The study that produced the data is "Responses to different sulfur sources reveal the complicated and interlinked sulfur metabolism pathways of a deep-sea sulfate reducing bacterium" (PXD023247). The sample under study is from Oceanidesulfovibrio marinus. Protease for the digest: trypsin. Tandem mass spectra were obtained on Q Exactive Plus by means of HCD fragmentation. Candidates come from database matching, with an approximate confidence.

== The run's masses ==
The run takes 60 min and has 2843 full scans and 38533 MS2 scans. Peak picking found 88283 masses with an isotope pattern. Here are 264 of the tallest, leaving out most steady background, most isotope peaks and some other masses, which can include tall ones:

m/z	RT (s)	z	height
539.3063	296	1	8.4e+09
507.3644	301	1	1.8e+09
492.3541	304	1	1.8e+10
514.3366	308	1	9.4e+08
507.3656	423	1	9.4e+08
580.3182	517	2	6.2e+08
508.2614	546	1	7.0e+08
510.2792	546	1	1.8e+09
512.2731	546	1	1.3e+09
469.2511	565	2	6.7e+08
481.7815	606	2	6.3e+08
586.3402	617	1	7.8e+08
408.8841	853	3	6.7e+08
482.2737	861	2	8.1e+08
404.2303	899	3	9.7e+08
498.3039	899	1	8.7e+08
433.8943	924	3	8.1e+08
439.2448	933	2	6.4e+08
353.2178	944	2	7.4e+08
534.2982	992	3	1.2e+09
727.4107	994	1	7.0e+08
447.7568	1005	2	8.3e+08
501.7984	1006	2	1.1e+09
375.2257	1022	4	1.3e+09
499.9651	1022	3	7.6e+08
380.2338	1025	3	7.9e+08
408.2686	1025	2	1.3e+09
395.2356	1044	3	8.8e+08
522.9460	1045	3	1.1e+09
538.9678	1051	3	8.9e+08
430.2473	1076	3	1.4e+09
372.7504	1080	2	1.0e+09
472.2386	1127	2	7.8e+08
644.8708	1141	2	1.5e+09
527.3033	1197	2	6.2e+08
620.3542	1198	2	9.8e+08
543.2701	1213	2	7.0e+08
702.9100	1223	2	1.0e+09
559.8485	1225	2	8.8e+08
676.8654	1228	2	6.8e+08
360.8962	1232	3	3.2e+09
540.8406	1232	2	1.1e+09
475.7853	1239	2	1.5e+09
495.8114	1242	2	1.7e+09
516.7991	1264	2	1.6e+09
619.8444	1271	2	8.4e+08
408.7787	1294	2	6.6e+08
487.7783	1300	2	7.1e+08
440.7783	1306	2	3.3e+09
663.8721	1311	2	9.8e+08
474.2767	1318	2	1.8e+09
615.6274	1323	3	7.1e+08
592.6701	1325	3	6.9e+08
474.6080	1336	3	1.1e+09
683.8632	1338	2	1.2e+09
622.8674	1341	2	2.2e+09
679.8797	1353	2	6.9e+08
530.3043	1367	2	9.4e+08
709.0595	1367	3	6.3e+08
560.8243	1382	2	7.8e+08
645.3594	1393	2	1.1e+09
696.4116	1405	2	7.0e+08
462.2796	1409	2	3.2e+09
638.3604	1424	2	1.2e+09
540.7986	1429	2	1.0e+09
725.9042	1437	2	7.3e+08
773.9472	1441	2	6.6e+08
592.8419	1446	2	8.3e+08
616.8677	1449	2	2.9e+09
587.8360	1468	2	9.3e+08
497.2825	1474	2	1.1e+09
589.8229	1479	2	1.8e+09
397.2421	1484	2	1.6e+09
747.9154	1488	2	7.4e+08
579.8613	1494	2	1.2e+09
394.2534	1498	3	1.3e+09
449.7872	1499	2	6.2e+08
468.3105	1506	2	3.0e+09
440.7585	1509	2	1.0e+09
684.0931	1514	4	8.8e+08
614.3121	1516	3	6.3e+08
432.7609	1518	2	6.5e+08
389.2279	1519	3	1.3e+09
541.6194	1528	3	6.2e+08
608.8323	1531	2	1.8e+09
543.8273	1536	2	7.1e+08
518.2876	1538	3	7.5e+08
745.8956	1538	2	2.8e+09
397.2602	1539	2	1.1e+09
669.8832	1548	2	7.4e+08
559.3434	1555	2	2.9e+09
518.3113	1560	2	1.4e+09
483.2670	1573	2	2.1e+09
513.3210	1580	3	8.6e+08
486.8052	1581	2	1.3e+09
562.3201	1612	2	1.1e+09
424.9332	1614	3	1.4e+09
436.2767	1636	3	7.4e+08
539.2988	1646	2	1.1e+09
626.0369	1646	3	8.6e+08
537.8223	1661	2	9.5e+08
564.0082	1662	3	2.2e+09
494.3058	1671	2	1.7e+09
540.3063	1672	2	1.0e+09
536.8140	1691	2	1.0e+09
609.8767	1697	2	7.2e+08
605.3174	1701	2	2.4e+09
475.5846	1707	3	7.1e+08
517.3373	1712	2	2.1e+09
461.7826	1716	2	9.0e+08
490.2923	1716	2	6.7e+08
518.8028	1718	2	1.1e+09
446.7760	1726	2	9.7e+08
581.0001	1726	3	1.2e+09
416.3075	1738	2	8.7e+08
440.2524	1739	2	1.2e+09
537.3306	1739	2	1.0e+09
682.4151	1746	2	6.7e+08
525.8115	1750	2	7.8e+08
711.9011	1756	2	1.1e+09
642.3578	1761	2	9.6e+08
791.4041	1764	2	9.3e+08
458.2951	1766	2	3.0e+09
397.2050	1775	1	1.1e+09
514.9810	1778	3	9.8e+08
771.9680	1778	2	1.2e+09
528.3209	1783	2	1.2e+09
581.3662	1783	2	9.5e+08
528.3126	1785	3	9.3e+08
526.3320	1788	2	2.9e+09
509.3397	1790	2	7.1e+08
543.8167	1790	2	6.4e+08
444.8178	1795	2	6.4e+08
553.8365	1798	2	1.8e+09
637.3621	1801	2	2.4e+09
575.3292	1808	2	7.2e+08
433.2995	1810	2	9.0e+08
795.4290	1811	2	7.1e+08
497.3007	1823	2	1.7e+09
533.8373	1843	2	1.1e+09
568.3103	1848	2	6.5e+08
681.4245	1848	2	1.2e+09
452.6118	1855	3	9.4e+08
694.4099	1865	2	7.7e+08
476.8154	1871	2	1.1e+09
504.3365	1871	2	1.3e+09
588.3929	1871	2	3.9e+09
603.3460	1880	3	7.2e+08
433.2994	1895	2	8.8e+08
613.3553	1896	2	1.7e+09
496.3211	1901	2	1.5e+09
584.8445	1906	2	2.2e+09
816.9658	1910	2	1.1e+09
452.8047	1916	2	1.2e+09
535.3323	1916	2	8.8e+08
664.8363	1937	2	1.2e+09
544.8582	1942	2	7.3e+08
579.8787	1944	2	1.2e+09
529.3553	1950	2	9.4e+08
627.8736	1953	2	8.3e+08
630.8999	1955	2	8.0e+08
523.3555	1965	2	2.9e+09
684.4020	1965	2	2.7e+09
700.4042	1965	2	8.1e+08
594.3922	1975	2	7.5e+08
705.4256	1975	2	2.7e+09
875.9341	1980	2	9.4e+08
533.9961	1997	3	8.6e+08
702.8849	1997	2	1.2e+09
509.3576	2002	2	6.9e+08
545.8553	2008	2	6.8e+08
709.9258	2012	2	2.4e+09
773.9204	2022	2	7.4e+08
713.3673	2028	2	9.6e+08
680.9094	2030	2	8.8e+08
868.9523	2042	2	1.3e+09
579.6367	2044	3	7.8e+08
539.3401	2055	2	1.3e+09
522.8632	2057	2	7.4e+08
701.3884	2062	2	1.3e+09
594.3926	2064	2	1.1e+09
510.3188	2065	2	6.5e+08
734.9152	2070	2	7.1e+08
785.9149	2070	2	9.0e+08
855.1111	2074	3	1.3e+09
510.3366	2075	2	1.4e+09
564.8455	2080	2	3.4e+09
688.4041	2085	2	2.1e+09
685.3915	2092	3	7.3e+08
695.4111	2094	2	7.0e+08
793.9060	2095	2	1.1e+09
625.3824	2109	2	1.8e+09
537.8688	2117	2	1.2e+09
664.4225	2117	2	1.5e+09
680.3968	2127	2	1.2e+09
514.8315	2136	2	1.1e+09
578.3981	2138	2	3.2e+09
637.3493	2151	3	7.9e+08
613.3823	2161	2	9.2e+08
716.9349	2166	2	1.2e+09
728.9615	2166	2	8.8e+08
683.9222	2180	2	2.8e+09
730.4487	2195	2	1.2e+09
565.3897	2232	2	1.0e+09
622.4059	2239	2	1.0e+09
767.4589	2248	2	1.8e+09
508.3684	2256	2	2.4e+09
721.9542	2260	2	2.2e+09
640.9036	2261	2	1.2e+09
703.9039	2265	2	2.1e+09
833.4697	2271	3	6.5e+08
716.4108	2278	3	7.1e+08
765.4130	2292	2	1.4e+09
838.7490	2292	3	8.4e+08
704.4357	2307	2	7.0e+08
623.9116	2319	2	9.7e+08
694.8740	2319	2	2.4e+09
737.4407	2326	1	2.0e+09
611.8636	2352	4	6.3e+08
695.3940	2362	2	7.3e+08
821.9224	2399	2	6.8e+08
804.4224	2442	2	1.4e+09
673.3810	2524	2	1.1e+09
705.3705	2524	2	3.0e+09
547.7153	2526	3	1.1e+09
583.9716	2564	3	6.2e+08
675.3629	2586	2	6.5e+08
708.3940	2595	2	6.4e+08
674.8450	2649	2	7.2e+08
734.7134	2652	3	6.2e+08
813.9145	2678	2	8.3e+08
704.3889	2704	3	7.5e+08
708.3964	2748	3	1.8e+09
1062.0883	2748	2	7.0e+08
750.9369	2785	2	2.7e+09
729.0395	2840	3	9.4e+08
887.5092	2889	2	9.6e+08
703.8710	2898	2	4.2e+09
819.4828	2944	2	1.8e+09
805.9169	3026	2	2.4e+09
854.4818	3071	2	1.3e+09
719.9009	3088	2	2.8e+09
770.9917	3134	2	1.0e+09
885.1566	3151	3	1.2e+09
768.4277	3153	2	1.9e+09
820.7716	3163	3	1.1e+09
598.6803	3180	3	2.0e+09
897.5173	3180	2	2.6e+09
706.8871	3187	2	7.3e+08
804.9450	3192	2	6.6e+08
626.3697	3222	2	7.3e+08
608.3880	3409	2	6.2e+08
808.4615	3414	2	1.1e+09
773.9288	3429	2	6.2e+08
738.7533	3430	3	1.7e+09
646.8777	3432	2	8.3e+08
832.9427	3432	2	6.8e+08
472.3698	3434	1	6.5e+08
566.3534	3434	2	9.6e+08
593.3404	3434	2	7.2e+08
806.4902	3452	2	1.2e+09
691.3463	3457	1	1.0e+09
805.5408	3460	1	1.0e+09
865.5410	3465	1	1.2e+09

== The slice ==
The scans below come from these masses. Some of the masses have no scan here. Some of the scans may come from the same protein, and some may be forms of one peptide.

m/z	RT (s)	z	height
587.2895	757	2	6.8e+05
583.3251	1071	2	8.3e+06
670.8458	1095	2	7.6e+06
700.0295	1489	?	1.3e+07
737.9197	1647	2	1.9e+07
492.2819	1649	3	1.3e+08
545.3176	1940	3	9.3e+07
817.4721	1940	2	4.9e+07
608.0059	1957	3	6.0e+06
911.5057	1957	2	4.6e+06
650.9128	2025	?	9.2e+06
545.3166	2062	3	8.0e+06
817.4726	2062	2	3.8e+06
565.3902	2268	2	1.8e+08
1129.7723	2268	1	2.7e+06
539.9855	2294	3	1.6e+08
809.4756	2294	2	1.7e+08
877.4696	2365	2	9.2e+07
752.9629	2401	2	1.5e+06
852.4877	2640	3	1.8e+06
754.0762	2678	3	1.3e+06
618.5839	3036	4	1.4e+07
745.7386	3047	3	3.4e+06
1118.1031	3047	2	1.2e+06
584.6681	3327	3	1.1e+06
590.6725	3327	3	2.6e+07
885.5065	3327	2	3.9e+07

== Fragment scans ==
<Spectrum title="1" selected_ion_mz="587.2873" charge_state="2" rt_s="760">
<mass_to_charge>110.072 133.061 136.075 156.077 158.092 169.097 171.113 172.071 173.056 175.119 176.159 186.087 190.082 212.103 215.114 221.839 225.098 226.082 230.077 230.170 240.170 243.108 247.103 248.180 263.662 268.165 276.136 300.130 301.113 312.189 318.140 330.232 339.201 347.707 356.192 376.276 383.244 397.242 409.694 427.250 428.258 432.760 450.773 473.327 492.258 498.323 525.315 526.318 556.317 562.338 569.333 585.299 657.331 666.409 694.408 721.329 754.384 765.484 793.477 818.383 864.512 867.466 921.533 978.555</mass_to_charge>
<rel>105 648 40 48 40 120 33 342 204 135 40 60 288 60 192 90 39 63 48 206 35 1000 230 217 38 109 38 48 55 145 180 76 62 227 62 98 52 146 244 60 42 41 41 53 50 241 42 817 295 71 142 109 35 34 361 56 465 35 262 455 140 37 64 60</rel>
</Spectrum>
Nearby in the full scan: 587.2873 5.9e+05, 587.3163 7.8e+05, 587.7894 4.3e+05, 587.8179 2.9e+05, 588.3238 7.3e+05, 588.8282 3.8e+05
Annotation: y1-NH3 158.092 | b2 172.071 | y1 175.119 | int(PGG) 212.103 | a3 215.114 | b3-H2O 225.098 | b3-NH3 226.082 | int(GGD) 230.077 | b3 243.108 | int(LPG) 268.165 | int(GALP) 339.201 | b4 356.192 | y8++ 409.694 | y4-CH4SO 428.258 | y4 492.258 | y7-CH4SO 657.331 | y7 721.329 | y8-CH4SO 754.384 | y8 818.383 | y9-CH4SO 867.466
Leading candidate: NGALPGGDVM[Oxidation]AR
Certainty: firm, 99%
From: GAK system XXXCH domain-containing protein (DQK91_12515, A0A6P1ZH89)

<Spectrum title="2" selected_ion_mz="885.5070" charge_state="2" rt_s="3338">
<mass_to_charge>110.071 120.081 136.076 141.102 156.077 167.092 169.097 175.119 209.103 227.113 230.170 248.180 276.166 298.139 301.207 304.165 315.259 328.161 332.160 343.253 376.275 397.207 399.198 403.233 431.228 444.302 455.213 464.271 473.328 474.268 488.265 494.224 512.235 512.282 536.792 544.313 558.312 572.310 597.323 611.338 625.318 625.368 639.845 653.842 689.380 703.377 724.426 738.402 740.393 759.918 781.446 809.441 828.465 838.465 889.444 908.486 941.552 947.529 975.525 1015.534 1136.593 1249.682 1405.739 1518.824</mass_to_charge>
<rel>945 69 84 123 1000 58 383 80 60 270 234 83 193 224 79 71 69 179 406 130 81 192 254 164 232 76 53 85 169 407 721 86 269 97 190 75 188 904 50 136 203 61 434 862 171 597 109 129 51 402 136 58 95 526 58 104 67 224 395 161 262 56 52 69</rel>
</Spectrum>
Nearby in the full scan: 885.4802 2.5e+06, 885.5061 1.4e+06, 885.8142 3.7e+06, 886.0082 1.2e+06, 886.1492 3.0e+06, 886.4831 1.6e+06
Annotation: immonium F 120.081 | y1 175.119 | whole tag 230.170 | y2 276.166 | a1 315.259 | b1 343.253 | b2 444.302 | y8 908.486
Leading candidate: [TMT6plex]-LTLTGFGTFVVETR
Certainty: good, 90%
From: DNA-binding protein (DQK91_06815, A0A6P1ZIL1)

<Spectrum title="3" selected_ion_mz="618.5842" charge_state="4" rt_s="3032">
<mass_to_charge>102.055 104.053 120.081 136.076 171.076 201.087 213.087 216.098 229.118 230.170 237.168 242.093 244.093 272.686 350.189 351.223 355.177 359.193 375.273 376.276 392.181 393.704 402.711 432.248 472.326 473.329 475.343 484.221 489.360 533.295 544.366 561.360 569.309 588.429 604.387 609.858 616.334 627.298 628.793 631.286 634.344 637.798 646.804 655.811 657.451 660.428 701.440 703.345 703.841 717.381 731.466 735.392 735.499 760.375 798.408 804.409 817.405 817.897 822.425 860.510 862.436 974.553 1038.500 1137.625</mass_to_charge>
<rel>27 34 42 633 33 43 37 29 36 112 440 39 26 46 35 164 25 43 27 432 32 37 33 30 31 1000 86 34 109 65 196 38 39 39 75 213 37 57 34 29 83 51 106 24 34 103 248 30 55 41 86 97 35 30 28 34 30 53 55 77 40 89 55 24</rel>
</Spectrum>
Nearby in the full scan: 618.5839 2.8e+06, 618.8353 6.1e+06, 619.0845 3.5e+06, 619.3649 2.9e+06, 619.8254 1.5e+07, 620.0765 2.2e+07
Annotation: none made
Leading candidate: no reliable match

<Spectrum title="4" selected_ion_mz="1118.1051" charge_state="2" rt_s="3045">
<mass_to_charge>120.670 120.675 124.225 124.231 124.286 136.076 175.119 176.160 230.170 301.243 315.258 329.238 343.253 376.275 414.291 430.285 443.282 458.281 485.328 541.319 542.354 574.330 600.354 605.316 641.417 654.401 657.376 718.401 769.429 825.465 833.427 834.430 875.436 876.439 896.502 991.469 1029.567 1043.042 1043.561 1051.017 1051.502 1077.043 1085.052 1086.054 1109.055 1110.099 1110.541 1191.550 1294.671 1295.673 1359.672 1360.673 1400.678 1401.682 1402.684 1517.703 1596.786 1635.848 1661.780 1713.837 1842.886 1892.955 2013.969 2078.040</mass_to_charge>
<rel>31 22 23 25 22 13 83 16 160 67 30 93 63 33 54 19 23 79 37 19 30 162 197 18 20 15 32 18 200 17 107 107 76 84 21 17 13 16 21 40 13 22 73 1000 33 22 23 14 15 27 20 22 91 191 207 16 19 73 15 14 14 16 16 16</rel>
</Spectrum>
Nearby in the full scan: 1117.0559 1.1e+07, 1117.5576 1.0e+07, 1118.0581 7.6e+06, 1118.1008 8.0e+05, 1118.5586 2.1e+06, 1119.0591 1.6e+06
Annotation: immonium Y 136.076 | y1 175.119 | whole tag 230.170 | a1 315.258 | b1 343.253 | b2 414.291 | b3 485.328 | b4 600.354 | b5 657.376 | b7 825.465 | b8 896.502 | y10 1029.567 | b9 1043.561 | y16 1635.848 | y19 1892.955
Leading candidate: [TMT6plex]-IAADGPAAFYQGEIAATIAR
Certainty: firm, 99%
From: Gamma-glutamyltransferase family protein (E8L03_02690, A0ABX6NM64)
Probably co-isolated: [TMT6plex]-VEM[Oxidation]LDPLAEDWDANLTR [z=2] - b2 458.281 | y5 574.330 | b3 605.316 | b4 718.401 | b5 833.427 | y7 875.436 | y12 1400.678

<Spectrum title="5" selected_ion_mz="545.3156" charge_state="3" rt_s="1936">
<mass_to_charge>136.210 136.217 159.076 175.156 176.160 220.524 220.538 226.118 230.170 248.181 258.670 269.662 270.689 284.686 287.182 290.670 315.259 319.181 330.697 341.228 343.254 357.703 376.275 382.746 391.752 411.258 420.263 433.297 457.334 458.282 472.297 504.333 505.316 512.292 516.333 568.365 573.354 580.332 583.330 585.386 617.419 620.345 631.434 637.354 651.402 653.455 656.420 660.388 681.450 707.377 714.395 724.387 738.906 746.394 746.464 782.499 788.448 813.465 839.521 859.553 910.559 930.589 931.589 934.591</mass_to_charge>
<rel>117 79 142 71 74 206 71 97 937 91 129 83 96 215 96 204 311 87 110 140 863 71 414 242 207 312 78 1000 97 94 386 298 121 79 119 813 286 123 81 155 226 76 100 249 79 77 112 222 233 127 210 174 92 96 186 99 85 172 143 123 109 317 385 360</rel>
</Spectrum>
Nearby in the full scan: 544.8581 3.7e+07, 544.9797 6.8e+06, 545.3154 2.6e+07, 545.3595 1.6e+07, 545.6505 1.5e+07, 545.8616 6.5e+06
Annotation: whole tag 230.170 | y3-CH4SO++ 258.670 | y4-CH4SO++ 287.182 | y3++ 290.670 | a1 315.259 | y4++ 319.181 | b1 343.254 | y1 376.275 | y2 433.297 | y3-CH4SO 516.333 | b3 568.365 | y4-CH4SO 573.354 | y3 580.332 | y4 637.354 | a4 653.455 | y5-CH4SO 660.388 | b4 681.450 | y5 724.387 | b5 782.499 | y7-CH4SO 788.448 | b6 839.521 | b7 910.559
Leading candidate: [TMT6plex]-IPQITGASGM[Oxidation]GK[TMT6plex]
Certainty: firm, 99%
From: Rho termination factor, N-terminal domain (DQK91_04380, A0A6P1ZP84)
Probably co-isolated: [TMT6plex]-QINEVLSDEK[TMT6plex] [z=3] - y2 505.316 | y3 620.345 | y4 707.377 | b4 714.395 | b5 813.465

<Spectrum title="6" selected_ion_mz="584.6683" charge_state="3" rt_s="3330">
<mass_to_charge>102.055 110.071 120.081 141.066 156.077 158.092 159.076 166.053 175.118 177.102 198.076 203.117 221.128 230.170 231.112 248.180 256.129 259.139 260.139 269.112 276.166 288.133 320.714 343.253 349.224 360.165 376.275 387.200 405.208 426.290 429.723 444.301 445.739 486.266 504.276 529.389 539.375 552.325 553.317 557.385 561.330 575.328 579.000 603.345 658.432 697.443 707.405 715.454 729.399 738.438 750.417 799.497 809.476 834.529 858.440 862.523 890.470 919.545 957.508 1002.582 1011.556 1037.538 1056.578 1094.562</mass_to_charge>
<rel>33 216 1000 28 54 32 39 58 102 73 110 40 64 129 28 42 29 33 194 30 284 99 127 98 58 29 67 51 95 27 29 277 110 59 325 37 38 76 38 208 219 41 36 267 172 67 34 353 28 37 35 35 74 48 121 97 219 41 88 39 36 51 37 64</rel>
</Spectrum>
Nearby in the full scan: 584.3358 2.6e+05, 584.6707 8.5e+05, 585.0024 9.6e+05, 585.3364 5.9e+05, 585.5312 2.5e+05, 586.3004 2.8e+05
Compared with scan 2, this peptide measures about 18.02 Da lighter. Recurring here: scan 2's b1, b2, y1 and y2. Shifted by that mass: that scan's y8 to 890.470.
Annotation: immonium E 102.055 | immonium F 120.081 | int(GT[Dehydrated]) 141.066 | y1-NH3 158.092 | int(TG) 159.076 | y1 175.118 | int(T[Dehydrated]F-CO) 203.117 | whole tag 230.170 | int(T[Dehydrated]F) 231.112 | y2-NH3 259.139 | y2 276.166 | int(FGT[Dehydrated]) 288.133 | b1 343.253 | y3-H2O 387.200 | y3 405.208 | b2-H2O 426.290 | b2 444.301 | y8++ 445.739 | y4-H2O 486.266 | y4 504.276 | a3 529.389 | b3-H2O 539.375 | b3 557.385 | y5 603.345 | b4 658.432 | b5-H2O 697.443 | b5 715.454 | y6 750.417 | a6 834.529 | b6 862.523 | y8 890.470 | b7 919.545 | b8 1002.582 | y9 1037.538 | y10 1094.562
Leading candidate: [TMT6plex]-LTLTGFGT[Dehydrated]FVVETR
Certainty: good, 90%
From: DNA-binding protein (DQK91_06815, A0A6P1ZIL1)

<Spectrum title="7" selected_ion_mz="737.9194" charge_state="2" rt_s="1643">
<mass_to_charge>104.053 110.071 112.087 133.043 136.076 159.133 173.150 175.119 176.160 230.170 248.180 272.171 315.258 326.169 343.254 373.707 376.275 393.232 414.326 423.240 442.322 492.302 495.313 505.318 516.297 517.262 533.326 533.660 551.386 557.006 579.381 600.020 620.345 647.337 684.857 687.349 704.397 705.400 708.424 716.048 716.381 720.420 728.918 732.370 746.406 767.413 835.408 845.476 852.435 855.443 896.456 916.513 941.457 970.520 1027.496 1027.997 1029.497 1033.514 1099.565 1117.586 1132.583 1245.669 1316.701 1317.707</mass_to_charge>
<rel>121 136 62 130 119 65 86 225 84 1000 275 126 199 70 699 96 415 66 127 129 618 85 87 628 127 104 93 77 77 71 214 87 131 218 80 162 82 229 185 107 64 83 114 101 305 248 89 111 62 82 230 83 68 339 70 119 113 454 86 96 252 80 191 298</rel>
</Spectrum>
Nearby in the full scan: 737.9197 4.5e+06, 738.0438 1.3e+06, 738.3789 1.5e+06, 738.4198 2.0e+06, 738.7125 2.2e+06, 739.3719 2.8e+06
Annotation: immonium H 110.071 | whole tag 230.170 | a1 315.258 | b1 343.254 | y1 376.275 | a2 414.326 | b2 442.322 | y2 505.318 | y6++ 517.262 | a3 551.386 | b3 579.381 | y3 620.345 | b4 708.424 | precursor-H2O++ 728.918 | y4 767.413 | y5 896.456 | b6 970.520 | y6 1033.514 | b7 1099.565 | y7 1132.583
Leading candidate: [TMT6plex]-LVHEFDEK[TMT6plex]
Certainty: firm, 99%
From: Ribosome maturation factor RimP (rimP, A0ABX6NIY6)

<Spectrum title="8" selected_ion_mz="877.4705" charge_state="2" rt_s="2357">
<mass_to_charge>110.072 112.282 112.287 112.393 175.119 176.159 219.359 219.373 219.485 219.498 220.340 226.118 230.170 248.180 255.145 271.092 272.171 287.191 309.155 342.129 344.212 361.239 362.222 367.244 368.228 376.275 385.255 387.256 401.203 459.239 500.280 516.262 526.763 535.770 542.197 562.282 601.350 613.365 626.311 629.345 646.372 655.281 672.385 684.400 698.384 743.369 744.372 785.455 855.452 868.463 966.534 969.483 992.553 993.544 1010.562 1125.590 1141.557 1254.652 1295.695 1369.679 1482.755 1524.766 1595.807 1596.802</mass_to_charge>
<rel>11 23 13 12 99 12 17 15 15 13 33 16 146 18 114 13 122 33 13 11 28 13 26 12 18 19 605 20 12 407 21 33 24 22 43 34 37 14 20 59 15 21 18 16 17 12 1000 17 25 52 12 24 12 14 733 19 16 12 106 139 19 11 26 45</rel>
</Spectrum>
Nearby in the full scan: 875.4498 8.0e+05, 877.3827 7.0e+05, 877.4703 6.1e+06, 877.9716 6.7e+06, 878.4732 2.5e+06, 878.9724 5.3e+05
Annotation: y1 175.119 | int(PQ) 226.118 | whole tag 230.170 | y2-NH3 255.145 | y2 272.171 | b1 287.191 | b2 344.212 | y3-H2O 367.244 | y3-NH3 368.228 | y3 385.255 | int(TALD) 401.203 | b3 459.239 | y4 500.280 | b4 516.262 | a5 601.350 | y5 613.365 | int(PQTALD) 626.311 | b5 629.345 | y6 684.400 | b6 744.372 | y7 785.455 | precursor-H2O++ 868.463 | b8 969.483 | y9-H2O 992.553 | y9-NH3 993.544 | y9 1010.562 | y10 1125.590 | b10 1141.557 | b11 1254.652 | y12 1295.695 | b12 1369.679 | b13 1482.755
Leading candidate: [TMT6plex]-GGDGLDPQTALDLPR
Certainty: firm, 99%
From: Gamma-glutamyltransferase family protein (E8L03_02690, A0ABX6NM64)

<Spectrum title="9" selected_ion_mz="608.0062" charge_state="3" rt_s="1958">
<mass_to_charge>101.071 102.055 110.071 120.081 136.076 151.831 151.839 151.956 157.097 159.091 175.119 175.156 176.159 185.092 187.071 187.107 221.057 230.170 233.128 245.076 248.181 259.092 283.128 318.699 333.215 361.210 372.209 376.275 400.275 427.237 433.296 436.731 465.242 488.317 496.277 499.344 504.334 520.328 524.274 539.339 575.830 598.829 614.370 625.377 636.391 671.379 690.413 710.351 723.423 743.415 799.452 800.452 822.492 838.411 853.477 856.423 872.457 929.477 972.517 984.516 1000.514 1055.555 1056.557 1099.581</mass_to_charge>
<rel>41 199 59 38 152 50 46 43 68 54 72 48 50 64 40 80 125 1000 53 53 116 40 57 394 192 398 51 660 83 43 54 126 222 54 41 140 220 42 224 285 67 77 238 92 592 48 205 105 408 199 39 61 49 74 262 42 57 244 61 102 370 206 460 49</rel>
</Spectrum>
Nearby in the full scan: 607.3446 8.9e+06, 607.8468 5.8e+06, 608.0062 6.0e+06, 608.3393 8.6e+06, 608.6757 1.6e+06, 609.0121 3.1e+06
Annotation: immonium E 102.055 | immonium Y 136.076 | whole tag 230.170 | y3++ 318.699 | y1 376.275 | b2 400.275 | b3 499.344 | y2 539.339 | b4 614.370 | y3 636.391 | y4 723.423 | b5 743.415 | y5 822.492 | b6 872.457 | b7 929.477 | a8 972.517 | b8 1000.514 | b9 1099.581
Leading candidate: [TMT6plex]-GIVDEEGAVSPYK[TMT6plex]
Certainty: firm, 99%
From: Rho termination factor, N-terminal domain (DQK91_04380, A0A6P1ZP84)

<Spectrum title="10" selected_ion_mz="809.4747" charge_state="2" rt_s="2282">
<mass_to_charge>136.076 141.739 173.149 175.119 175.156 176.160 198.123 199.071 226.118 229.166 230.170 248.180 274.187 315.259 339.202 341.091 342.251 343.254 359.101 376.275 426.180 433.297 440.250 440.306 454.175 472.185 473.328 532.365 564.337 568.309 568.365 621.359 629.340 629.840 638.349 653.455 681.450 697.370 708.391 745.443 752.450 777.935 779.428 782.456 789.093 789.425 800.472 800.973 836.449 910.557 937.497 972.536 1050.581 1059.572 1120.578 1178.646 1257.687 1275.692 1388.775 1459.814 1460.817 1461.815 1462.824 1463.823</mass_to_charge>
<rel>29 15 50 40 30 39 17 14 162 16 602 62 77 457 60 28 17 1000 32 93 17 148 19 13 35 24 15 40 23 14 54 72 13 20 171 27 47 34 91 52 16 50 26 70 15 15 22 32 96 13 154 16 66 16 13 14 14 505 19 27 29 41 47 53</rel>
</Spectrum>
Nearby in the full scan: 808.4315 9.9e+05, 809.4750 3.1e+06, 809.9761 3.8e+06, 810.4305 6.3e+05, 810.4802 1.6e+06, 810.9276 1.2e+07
Against scan 5, the neutral mass is about 15.99 Da lighter. Shared peaks include scan 5's b1, b3, b4, b7, y1 and y2. Moved by the same mass: that scan's y3 to 564.337, y4 to 621.359, y5 to 708.391.
Annotation: int(PQ-CO) 198.123 | int(PQ) 226.118 | whole tag 230.170 | a1 315.259 | int(PQI) 339.202 | b1 343.254 | y1 376.275 | y2 433.297 | int(PQIT) 440.250 | b2 440.306 | y3 564.337 | int(PQITGA) 568.309 | b3 568.365 | y4 621.359 | y11-H2O++ 629.340 | y11-NH3++ 629.840 | y11++ 638.349 | a4 653.455 | b4 681.450 | y5 708.391 | y6 779.428 | precursor-H2O++ 800.472 | precursor-H2O++ isotope 800.973 | y7 836.449 | b7 910.557 | y8 937.497 | y9 1050.581 | y10 1178.646 | y11-H2O 1257.687 | y11 1275.692
Leading candidate: [TMT6plex]-IPQITGASGMGK[TMT6plex]
Certainty: firm, 99%
From: Rho termination factor, N-terminal domain (DQK91_04380, A0A6P1ZP84)

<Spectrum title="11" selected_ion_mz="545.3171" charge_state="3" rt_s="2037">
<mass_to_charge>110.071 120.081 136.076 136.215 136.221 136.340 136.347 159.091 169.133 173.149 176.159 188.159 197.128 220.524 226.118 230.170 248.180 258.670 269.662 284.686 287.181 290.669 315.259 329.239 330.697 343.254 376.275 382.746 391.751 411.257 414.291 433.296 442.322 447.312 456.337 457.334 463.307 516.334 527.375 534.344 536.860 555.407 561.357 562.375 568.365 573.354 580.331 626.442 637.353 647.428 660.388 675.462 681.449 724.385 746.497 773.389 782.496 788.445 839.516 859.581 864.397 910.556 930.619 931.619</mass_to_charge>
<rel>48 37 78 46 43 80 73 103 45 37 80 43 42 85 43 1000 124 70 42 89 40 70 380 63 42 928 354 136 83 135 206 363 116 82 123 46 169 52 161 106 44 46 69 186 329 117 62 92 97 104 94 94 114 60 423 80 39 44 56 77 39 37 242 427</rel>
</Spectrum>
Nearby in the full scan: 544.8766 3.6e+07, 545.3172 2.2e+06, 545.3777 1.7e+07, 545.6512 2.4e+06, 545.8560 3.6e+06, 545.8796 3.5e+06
The same precursor as scan 5, but 2 min later. The peaks in common include that scan's b6, b7, y1, y2, y3, y3++, y4 and y5.
Annotation: whole tag 230.170 | y3-CH4SO++ 258.670 | y3++ 290.669 | a1 315.259 | b1 343.254 | y1 376.275 | y2 433.296 | y3-CH4SO 516.334 | b3 568.365 | y4-CH4SO 573.354 | y3 580.331 | y4 637.353 | y5-CH4SO 660.388 | b4 681.449 | y5 724.385 | b5 782.496 | y7-CH4SO 788.445 | b6 839.516 | b7 910.556
Leading candidate: [TMT6plex]-IPQITGASGM[Oxidation]GK[TMT6plex]
Certainty: firm, 99%
From: Rho termination factor, N-terminal domain (DQK91_04380, A0A6P1ZP84)

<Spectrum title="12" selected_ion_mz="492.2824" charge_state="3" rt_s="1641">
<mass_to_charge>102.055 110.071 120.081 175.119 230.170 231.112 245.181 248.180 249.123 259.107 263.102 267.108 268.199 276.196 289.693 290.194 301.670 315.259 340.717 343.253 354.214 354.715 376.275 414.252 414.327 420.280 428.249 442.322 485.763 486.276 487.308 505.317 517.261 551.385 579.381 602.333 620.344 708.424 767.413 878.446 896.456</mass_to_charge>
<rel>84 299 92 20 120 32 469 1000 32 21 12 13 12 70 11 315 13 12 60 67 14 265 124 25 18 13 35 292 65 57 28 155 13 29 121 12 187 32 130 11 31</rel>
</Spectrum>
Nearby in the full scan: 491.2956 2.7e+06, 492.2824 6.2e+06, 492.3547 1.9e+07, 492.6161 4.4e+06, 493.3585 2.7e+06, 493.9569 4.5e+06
The same neutral mass as scan 7, in a different charge state and at about the same time. Recurring here: that scan's b3, b4, y1, y2, y3, y4, y5 and y6++.
Annotation: immonium E 102.055 | immonium H 110.071 | immonium F 120.081 | whole tag 230.170 | int(FD) 263.102 | int(HE) 267.108 | b3++ 290.194 | y3-H2O++ 301.670 | a1 315.259 | b1 343.253 | b4++ 354.715 | y1 376.275 | a2 414.327 | b5++ 428.249 | b2 442.322 | b6++ 485.763 | precursor-H2O+++ 486.276 | y2-H2O 487.308 | y2 505.317 | y6++ 517.261 | a3 551.385 | b3 579.381 | y3-H2O 602.333 | y3 620.344 | b4 708.424 | y4 767.413 | y5-H2O 878.446 | y5 896.456
Leading candidate: [TMT6plex]-LVHEFDEK[TMT6plex]
Certainty: firm, 99%
From: Ribosome maturation factor RimP (rimP, A0ABX6NIY6)

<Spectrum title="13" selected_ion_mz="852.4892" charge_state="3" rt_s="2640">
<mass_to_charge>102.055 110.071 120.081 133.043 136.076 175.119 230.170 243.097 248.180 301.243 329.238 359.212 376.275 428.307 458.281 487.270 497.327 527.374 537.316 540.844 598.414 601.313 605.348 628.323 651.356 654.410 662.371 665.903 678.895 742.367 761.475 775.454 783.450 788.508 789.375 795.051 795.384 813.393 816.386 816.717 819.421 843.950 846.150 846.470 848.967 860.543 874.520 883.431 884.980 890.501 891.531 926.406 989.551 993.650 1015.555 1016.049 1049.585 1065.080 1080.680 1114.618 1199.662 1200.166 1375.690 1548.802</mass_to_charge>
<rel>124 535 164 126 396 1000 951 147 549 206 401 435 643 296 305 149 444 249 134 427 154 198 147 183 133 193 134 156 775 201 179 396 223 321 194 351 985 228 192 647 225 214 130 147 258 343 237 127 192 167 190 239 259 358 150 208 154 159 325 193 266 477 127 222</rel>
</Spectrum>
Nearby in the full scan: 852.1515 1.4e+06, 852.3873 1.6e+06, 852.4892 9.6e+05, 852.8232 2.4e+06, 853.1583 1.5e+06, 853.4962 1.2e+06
Annotation: immonium E 102.055 | immonium F 120.081 | immonium Y 136.076 | whole tag 230.170 | b1 359.212 | y1 376.275 | b2 458.281 | y4++ 497.327 | y5++ 540.844 | b3 605.348 | y8++ 654.410 | b4 662.371 | b5 775.454 | y10++ 783.450 | precursor-H2O+++ 846.150 | precursor-NH3+++ 846.470 | b6 874.520 | y12++ 890.501 | b7 989.551 | y4 993.650 | y5 1080.680 | b11 1375.690
Leading candidate: [TMT6plex]-EVFGIVDEEGAVSPYK[TMT6plex]K[TMT6plex] via the M+1 peak
Certainty: firm, 99%
From: Rho termination factor, N-terminal domain (DQK91_04380, A0A6P1ZP84)

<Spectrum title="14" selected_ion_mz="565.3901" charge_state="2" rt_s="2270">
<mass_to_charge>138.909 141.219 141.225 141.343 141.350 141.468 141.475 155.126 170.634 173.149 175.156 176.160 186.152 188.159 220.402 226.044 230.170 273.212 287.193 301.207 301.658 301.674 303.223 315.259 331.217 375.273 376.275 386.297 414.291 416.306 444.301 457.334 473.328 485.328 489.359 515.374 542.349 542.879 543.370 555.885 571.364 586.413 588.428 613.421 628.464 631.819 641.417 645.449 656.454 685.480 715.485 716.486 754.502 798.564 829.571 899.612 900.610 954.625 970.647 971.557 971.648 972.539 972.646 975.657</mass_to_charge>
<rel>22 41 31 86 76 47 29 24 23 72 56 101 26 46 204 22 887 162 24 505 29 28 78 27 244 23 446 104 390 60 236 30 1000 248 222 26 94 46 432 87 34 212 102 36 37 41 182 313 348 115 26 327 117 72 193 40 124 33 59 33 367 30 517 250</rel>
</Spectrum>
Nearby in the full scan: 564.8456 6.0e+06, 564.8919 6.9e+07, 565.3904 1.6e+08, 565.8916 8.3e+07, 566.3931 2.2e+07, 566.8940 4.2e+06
Annotation: whole tag 230.170 | a1 273.212 | b1 301.207 | y1 376.275 | a2 386.297 | b2 414.291 | a3 457.334 | b3 485.328 | y2 489.359 | b4 542.349 | y3 588.428 | a5 613.421 | b5 641.417 | y4 645.449 | y5 716.486 | b6 754.502 | y6 829.571
Leading candidate: [TMT6plex]-ALAGVLK[TMT6plex]
Certainty: firm, 99%
From: Gamma-glutamyltransferase family protein (E8L03_02690, A0ABX6NM64)

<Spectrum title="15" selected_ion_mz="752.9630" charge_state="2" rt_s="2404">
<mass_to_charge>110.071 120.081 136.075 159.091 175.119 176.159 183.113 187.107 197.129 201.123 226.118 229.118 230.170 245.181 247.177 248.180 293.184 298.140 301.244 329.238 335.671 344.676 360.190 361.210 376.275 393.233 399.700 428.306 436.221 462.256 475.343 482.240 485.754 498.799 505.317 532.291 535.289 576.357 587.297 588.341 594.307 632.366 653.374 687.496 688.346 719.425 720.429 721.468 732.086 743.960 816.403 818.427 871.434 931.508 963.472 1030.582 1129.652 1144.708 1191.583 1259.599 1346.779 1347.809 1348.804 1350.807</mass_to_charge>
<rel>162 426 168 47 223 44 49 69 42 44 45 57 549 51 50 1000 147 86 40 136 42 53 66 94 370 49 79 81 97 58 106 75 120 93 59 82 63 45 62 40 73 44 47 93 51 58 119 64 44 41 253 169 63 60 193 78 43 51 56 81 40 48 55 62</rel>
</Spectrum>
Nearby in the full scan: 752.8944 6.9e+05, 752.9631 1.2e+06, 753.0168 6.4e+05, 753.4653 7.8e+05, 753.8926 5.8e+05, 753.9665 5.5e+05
Annotation: whole tag 230.170 | y1 376.275 | y2 475.343 | b3 632.366 | y4 687.496 | precursor-H2O++ 743.960 | b5 818.427 | b6 931.508 | b7 1030.582 | b8 1129.652
Leading candidate: [Acetyl]-MTK[TMT6plex]ADLVVK[TMT6plex]
Certainty: good, 90%
From: DNA-binding protein (DQK91_06815, A0A6P1ZIL1)

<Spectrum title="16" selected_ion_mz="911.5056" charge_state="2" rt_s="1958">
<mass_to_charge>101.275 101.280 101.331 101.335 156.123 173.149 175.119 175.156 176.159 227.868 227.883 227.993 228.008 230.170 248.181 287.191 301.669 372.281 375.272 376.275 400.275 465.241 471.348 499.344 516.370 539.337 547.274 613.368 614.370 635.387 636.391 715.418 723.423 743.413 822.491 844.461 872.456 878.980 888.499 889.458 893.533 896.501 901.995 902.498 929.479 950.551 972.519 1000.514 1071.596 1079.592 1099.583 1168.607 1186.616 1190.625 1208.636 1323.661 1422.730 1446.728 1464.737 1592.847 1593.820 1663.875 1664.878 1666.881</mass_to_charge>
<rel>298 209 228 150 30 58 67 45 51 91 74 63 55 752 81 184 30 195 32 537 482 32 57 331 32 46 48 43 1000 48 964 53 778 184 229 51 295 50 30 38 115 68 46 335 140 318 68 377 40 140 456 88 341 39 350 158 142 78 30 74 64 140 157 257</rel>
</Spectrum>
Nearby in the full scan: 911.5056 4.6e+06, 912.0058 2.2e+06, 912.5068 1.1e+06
Same neutral mass as scan 9, in a different charge state and at about the same time. Shared peaks include scan 9's b7, b8, b9, y1, y2, y3, y4 and y5.
Annotation: whole tag 230.170 | b1 287.191 | a2 372.281 | y1 376.275 | b2 400.275 | a3 471.348 | b3 499.344 | y2 539.337 | b4 614.370 | y3 636.391 | a5 715.418 | y4 723.423 | b5 743.413 | y5 822.491 | a6 844.461 | b6 872.456 | y6 893.533 | precursor-H2O++ 902.498 | b7 929.479 | y7 950.551 | a8 972.519 | b8 1000.514 | y8 1079.592 | b9 1099.583 | b10-H2O 1168.607 | b10 1186.616 | y9-H2O 1190.625 | y9 1208.636 | y10 1323.661 | y11 1422.730 | b12 1446.728
Leading candidate: [TMT6plex]-GIVDEEGAVSPYK[TMT6plex]
Certainty: firm, 99%
From: Rho termination factor, N-terminal domain (DQK91_04380, A0A6P1ZP84)

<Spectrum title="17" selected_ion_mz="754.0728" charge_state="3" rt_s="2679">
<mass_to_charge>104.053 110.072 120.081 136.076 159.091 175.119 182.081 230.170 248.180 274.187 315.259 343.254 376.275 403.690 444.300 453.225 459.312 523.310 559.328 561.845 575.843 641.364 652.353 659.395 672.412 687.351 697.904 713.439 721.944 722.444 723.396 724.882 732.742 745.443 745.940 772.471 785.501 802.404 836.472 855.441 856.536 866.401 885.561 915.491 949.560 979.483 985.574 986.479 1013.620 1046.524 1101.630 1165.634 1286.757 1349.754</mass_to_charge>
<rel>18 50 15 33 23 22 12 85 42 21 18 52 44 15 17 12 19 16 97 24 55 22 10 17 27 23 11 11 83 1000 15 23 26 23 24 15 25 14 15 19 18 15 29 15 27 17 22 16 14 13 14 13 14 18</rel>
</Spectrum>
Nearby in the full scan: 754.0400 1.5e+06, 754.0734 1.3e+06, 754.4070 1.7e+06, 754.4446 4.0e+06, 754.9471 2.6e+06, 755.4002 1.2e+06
Annotation: immonium M 104.053 | immonium H 110.072 | y1 175.119 | whole tag 230.170 | a1 315.259 | b1 343.254 | b2 444.300 | b10++ 575.843 | b11++ 641.364 | b12++ 697.904 | precursor-CH4SO+++ 732.742 | y8-CH4SO 802.404 | y8 866.401 | y9-CH4SO 915.491 | y9 979.483 | b9 1013.620 | y10-CH4SO 1046.524
Leading candidate: [TMT6plex]-ITLGLAGTGHMLGTVTGM[Oxidation]ER
Certainty: good, 90%
From: Gamma-glutamyltransferase family protein (E8L03_02690, A0ABX6NM64)
Probably co-isolated: [TMT6plex]-LTDILAEM[Oxidation]K[TMT6plex] [z=2] - y1 376.275 | y2 523.310 | b3 559.328 | y3 652.353 | b4 672.412 | b5 785.501 | y5 836.472 | b6 856.536 | y6 949.560 | b7 985.574 | y8 1165.634

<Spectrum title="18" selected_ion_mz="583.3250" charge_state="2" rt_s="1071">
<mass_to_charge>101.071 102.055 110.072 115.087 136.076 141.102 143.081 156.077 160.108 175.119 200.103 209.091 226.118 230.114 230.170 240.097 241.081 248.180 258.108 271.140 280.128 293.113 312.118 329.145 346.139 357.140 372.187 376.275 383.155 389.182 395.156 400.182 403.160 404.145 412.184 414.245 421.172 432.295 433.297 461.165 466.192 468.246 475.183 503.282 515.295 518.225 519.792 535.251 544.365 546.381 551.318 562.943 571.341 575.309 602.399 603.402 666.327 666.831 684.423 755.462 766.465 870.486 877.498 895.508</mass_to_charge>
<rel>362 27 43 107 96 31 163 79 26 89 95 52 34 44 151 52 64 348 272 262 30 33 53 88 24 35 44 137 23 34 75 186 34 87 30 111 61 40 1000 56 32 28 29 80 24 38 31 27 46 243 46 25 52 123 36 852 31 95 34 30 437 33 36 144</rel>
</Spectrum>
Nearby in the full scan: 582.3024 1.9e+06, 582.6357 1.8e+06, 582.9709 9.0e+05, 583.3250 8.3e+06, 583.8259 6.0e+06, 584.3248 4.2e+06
Annotation: immonium Q 101.071 | immonium E 102.055 | a2 115.087 | immonium Y 136.076 | b2 143.081 | int(AQ) 200.103 | int(QE-CO) 230.114 | whole tag 230.170 | int(QE-H2O) 240.097 | int(QE) 258.108 | b3 271.140 | int(EY) 293.113 | int(AQE) 329.145 | a4 372.187 | y1 376.275 | b4-NH3 383.155 | b4 400.182 | int(QEY-H2O) 403.160 | int(QEY) 421.172 | y2 433.297 | y7-H2O++ 503.282 | y3 546.381 | y4 603.402 | y5 766.465 | y6-H2O 877.498 | y6 895.508
Leading candidate: AAQEYGIGK[TMT6plex]
Certainty: firm, 99%
From: GAK system XXXCH domain-containing protein (DQK91_12515, A0A6P1ZH89)

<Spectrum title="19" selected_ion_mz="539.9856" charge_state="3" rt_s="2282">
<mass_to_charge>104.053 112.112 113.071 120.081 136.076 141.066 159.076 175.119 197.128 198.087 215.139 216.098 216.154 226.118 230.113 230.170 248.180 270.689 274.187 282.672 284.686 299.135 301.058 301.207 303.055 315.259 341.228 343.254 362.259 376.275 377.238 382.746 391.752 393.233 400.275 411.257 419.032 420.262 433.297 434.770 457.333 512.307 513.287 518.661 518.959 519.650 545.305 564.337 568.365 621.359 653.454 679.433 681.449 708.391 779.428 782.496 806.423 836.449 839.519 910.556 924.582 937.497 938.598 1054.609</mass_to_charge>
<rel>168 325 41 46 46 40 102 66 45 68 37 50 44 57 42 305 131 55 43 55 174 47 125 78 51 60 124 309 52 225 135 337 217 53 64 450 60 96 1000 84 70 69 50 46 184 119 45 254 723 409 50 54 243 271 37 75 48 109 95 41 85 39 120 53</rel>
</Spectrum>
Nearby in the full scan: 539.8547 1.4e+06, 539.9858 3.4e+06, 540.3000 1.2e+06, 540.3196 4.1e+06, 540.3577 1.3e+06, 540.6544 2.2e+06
The same neutral mass as scan 10, at another charge and at about the same time. Shared peaks include scan 10's y1, y2, y3, y4, y5, y6, y7 and y8.
Annotation: immonium M 104.053 | int(TG-H2O) 141.066 | int(TG) 159.076 | int(IT-H2O) 197.128 | int(GAS-H2O) 198.087 | int(IT) 215.139 | int(GAS) 216.098 | int(PQ) 226.118 | int(TGA) 230.113 | whole tag 230.170 | y3++ 282.672 | a1 315.259 | b1 343.254 | y1 376.275 | y2 433.297 | y3 564.337 | b3 568.365 | y4 621.359 | a4 653.454 | b4 681.449 | y5 708.391 | y6 779.428 | b5 782.496 | y7 836.449 | b6 839.519 | b7 910.556 | y8 937.497 | b9 1054.609
Leading candidate: [TMT6plex]-IPQITGASGMGK[TMT6plex]
Certainty: firm, 99%
From: Rho termination factor, N-terminal domain (DQK91_04380, A0A6P1ZP84)

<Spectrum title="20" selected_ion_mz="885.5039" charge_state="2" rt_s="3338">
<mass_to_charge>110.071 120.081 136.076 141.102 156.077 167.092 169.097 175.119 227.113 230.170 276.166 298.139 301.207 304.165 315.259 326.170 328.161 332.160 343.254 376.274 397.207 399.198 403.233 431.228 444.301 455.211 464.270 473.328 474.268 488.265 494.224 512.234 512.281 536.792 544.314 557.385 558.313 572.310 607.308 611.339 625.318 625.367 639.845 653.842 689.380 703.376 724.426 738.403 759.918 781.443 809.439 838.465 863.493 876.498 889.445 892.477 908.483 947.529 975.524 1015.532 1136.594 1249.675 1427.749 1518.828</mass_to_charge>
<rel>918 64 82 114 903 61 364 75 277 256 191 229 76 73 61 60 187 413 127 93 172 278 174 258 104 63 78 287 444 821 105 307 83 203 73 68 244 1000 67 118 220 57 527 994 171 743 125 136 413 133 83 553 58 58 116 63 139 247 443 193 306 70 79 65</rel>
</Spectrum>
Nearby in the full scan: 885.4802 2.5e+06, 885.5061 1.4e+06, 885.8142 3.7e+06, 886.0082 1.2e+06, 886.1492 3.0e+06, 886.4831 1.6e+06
The same precursor as scan 2 and at about the same time. The peaks in common include scan 2's b1, b2, y1, y2 and y8.
Annotation: immonium F 120.081 | y1 175.119 | whole tag 230.170 | y2 276.166 | a1 315.259 | b1 343.254 | b2 444.301 | b3 557.385 | y11++ 607.308 | precursor-H2O++ 876.498 | y8 908.483 | y13 1427.749
Leading candidate: [TMT6plex]-LTLTGFGTFVVETR
Certainty: good, 90%
From: DNA-binding protein (DQK91_06815, A0A6P1ZIL1)

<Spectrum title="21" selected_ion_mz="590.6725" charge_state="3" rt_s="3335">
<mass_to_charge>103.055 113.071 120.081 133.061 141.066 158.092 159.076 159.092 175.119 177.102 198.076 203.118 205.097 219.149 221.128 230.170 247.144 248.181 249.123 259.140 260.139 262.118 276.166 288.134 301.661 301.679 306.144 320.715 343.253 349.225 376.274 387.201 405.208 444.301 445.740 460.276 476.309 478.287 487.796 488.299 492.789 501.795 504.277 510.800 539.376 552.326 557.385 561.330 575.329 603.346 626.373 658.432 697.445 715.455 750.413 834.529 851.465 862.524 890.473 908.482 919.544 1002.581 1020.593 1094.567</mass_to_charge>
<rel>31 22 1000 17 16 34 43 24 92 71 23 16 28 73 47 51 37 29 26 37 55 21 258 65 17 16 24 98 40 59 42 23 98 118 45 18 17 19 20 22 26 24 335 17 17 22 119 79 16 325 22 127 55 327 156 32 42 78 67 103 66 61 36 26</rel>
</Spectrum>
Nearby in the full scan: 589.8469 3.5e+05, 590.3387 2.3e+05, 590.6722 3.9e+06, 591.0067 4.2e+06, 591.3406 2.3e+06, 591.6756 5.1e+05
Same neutral mass as scan 20, in a different charge state and at about the same time. The peaks in common include that scan's b1, b2, b3, y1, y2 and y8.
Annotation: immonium F 120.081 | int(TG-H2O) 141.066 | y1-NH3 158.092 | int(TG) 159.076 | y1 175.119 | int(GF-CO) 177.102 | int(GF) 205.097 | int(FV-CO) 219.149 | int(TF-CO) 221.128 | whole tag 230.170 | int(FV) 247.144 | int(TF) 249.123 | y2-NH3 259.140 | int(GFG) 262.118 | y2 276.166 | int(TGF-H2O) 288.134 | int(TGF) 306.144 | b1 343.253 | y3-H2O 387.201 | y3 405.208 | b2 444.301 | y8-H2O++ 445.740 | y4 504.277 | b3-H2O 539.376 | b3 557.385 | y5 603.346 | b4 658.432 | b5-H2O 697.445 | b5 715.455 | y6 750.413 | a6 834.529 | y7 851.465 | b6 862.524 | y8-H2O 890.473 | y8 908.482 | b7 919.544 | b8-H2O 1002.581 | b8 1020.593 | y10-H2O 1094.567
Leading candidate: [TMT6plex]-LTLTGFGTFVVETR
Certainty: firm, 99%
From: DNA-binding protein (DQK91_06815, A0A6P1ZIL1)

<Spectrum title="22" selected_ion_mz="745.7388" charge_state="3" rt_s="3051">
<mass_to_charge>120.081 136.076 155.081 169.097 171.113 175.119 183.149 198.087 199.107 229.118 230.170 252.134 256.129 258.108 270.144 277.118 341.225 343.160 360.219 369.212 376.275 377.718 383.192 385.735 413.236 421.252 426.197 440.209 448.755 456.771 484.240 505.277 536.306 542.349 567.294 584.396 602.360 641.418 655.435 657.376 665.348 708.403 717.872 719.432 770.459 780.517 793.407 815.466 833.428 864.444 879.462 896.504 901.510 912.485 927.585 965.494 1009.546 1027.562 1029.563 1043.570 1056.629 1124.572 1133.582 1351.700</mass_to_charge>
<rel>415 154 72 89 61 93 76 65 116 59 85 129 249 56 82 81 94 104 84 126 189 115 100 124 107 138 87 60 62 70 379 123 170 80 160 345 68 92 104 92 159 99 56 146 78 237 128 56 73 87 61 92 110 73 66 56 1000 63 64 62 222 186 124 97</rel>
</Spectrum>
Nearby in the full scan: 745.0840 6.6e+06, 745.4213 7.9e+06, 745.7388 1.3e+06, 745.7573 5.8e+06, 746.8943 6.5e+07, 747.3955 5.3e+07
Same neutral mass as scan 4, at another charge and at about the same time. Recurring here: scan 4's b5, b8, b9, y1 and y10.
Annotation: immonium F 120.081 | immonium Y 136.076 | y1 175.119 | whole tag 230.170 | y6 602.360 | b5 657.376 | b8 896.504 | y9 901.510 | y10 1029.563 | b9 1043.570
Leading candidate: [TMT6plex]-IAADGPAAFYQGEIAATIAR
Certainty: good, 90%
From: Gamma-glutamyltransferase family protein (E8L03_02690, A0ABX6NM64)
Probably co-isolated: [TMT6plex]-AAAVVEAADLTLC[Carbamidomethyl]PVM[Oxidation]K[TMT6plex] [z=3] - y1 376.275 | b4 542.349 | b5 641.418 | y4 719.432 | b6 770.459 | y5 879.462 | b9 1027.562

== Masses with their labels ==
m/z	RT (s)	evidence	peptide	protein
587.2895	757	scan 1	NGALPGGDVM[Oxidation]AR	GAK system XXXCH domain-containing protein (A0A6P1ZH89)
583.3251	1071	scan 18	AAQEYGIGK[TMT6plex]	GAK system XXXCH domain-containing protein (A0A6P1ZH89)
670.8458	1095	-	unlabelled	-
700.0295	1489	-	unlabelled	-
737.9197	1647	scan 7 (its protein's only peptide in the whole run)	[TMT6plex]-LVHEFDEK[TMT6plex]	rimP (rests on one peptide)
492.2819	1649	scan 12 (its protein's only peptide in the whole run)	[TMT6plex]-LVHEFDEK[TMT6plex]	rimP (rests on one peptide)
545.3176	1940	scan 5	[TMT6plex]-IPQITGASGM[Oxidation]GK[TMT6plex]	Rho termination factor, N-terminal domain (A0A6P1ZP84)
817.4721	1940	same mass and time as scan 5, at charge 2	[TMT6plex]-IPQITGASGM[Oxidation]GK[TMT6plex]	Rho termination factor, N-terminal domain (A0A6P1ZP84)
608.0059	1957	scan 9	[TMT6plex]-GIVDEEGAVSPYK[TMT6plex]	Rho termination factor, N-terminal domain (A0A6P1ZP84)
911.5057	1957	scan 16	[TMT6plex]-GIVDEEGAVSPYK[TMT6plex]	Rho termination factor, N-terminal domain (A0A6P1ZP84)
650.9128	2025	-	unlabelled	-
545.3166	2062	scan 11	[TMT6plex]-IPQITGASGM[Oxidation]GK[TMT6plex]	Rho termination factor, N-terminal domain (A0A6P1ZP84)
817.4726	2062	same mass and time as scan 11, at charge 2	[TMT6plex]-IPQITGASGM[Oxidation]GK[TMT6plex]	Rho termination factor, N-terminal domain (A0A6P1ZP84)
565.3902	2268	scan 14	[TMT6plex]-ALAGVLK[TMT6plex]	Gamma-glutamyltransferase family protein (A0ABX6NM64)
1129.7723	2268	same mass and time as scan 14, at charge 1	[TMT6plex]-ALAGVLK[TMT6plex]	Gamma-glutamyltransferase family protein (A0ABX6NM64)
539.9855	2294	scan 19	[TMT6plex]-IPQITGASGMGK[TMT6plex]	Rho termination factor, N-terminal domain (A0A6P1ZP84)
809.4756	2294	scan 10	[TMT6plex]-IPQITGASGMGK[TMT6plex]	Rho termination factor, N-terminal domain (A0A6P1ZP84)
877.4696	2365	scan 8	[TMT6plex]-GGDGLDPQTALDLPR	Gamma-glutamyltransferase family protein (A0ABX6NM64)
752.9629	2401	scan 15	[Acetyl]-MTK[TMT6plex]ADLVVK[TMT6plex]	DNA-binding protein (A0A6P1ZIL1)
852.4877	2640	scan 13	[TMT6plex]-EVFGIVDEEGAVSPYK[TMT6plex]K[TMT6plex] via the M+1 peak	Rho termination factor, N-terminal domain (A0A6P1ZP84)
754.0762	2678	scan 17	[TMT6plex]-ITLGLAGTGHMLGTVTGM[Oxidation]ER	Gamma-glutamyltransferase family protein (A0ABX6NM64)
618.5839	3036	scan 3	unlabelled	-
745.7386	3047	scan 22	[TMT6plex]-IAADGPAAFYQGEIAATIAR	Gamma-glutamyltransferase family protein (A0ABX6NM64)
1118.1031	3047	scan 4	[TMT6plex]-IAADGPAAFYQGEIAATIAR	Gamma-glutamyltransferase family protein (A0ABX6NM64)
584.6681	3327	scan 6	[TMT6plex]-LTLTGFGT[Dehydrated]FVVETR	DNA-binding protein (A0A6P1ZIL1)
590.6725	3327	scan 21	[TMT6plex]-LTLTGFGTFVVETR	DNA-binding protein (A0A6P1ZIL1)
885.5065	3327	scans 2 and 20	[TMT6plex]-LTLTGFGTFVVETR	DNA-binding protein (A0A6P1ZIL1)

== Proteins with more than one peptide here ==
- Scans 1 and 18: 2 peptides of GAK system XXXCH domain-containing protein (DQK91_12515, A0A6P1ZH89). These scans cover residues 84-92 and 118-129 of its 189 residues.
- Scans 2, 6, 15, 20 and 21: 2 peptides of DNA-binding protein (DQK91_06815, A0A6P1ZIL1). These scans cover residues 1-9 and 42-55 of its 90 residues.
- Scans 4, 8, 14, 17 and 22: 4 peptides of Gamma-glutamyltransferase family protein (E8L03_02690, A0ABX6NM64). These scans cover residues 197-203, 205-224, 467-481 and 503-522 of its 555 residues.
- Scans 5, 9, 10, 11, 13, 16 and 19: 3 peptides of Rho termination factor, N-terminal domain (DQK91_04380, A0A6P1ZP84). These scans cover residues 14-25 and 34-50 of its 96 residues.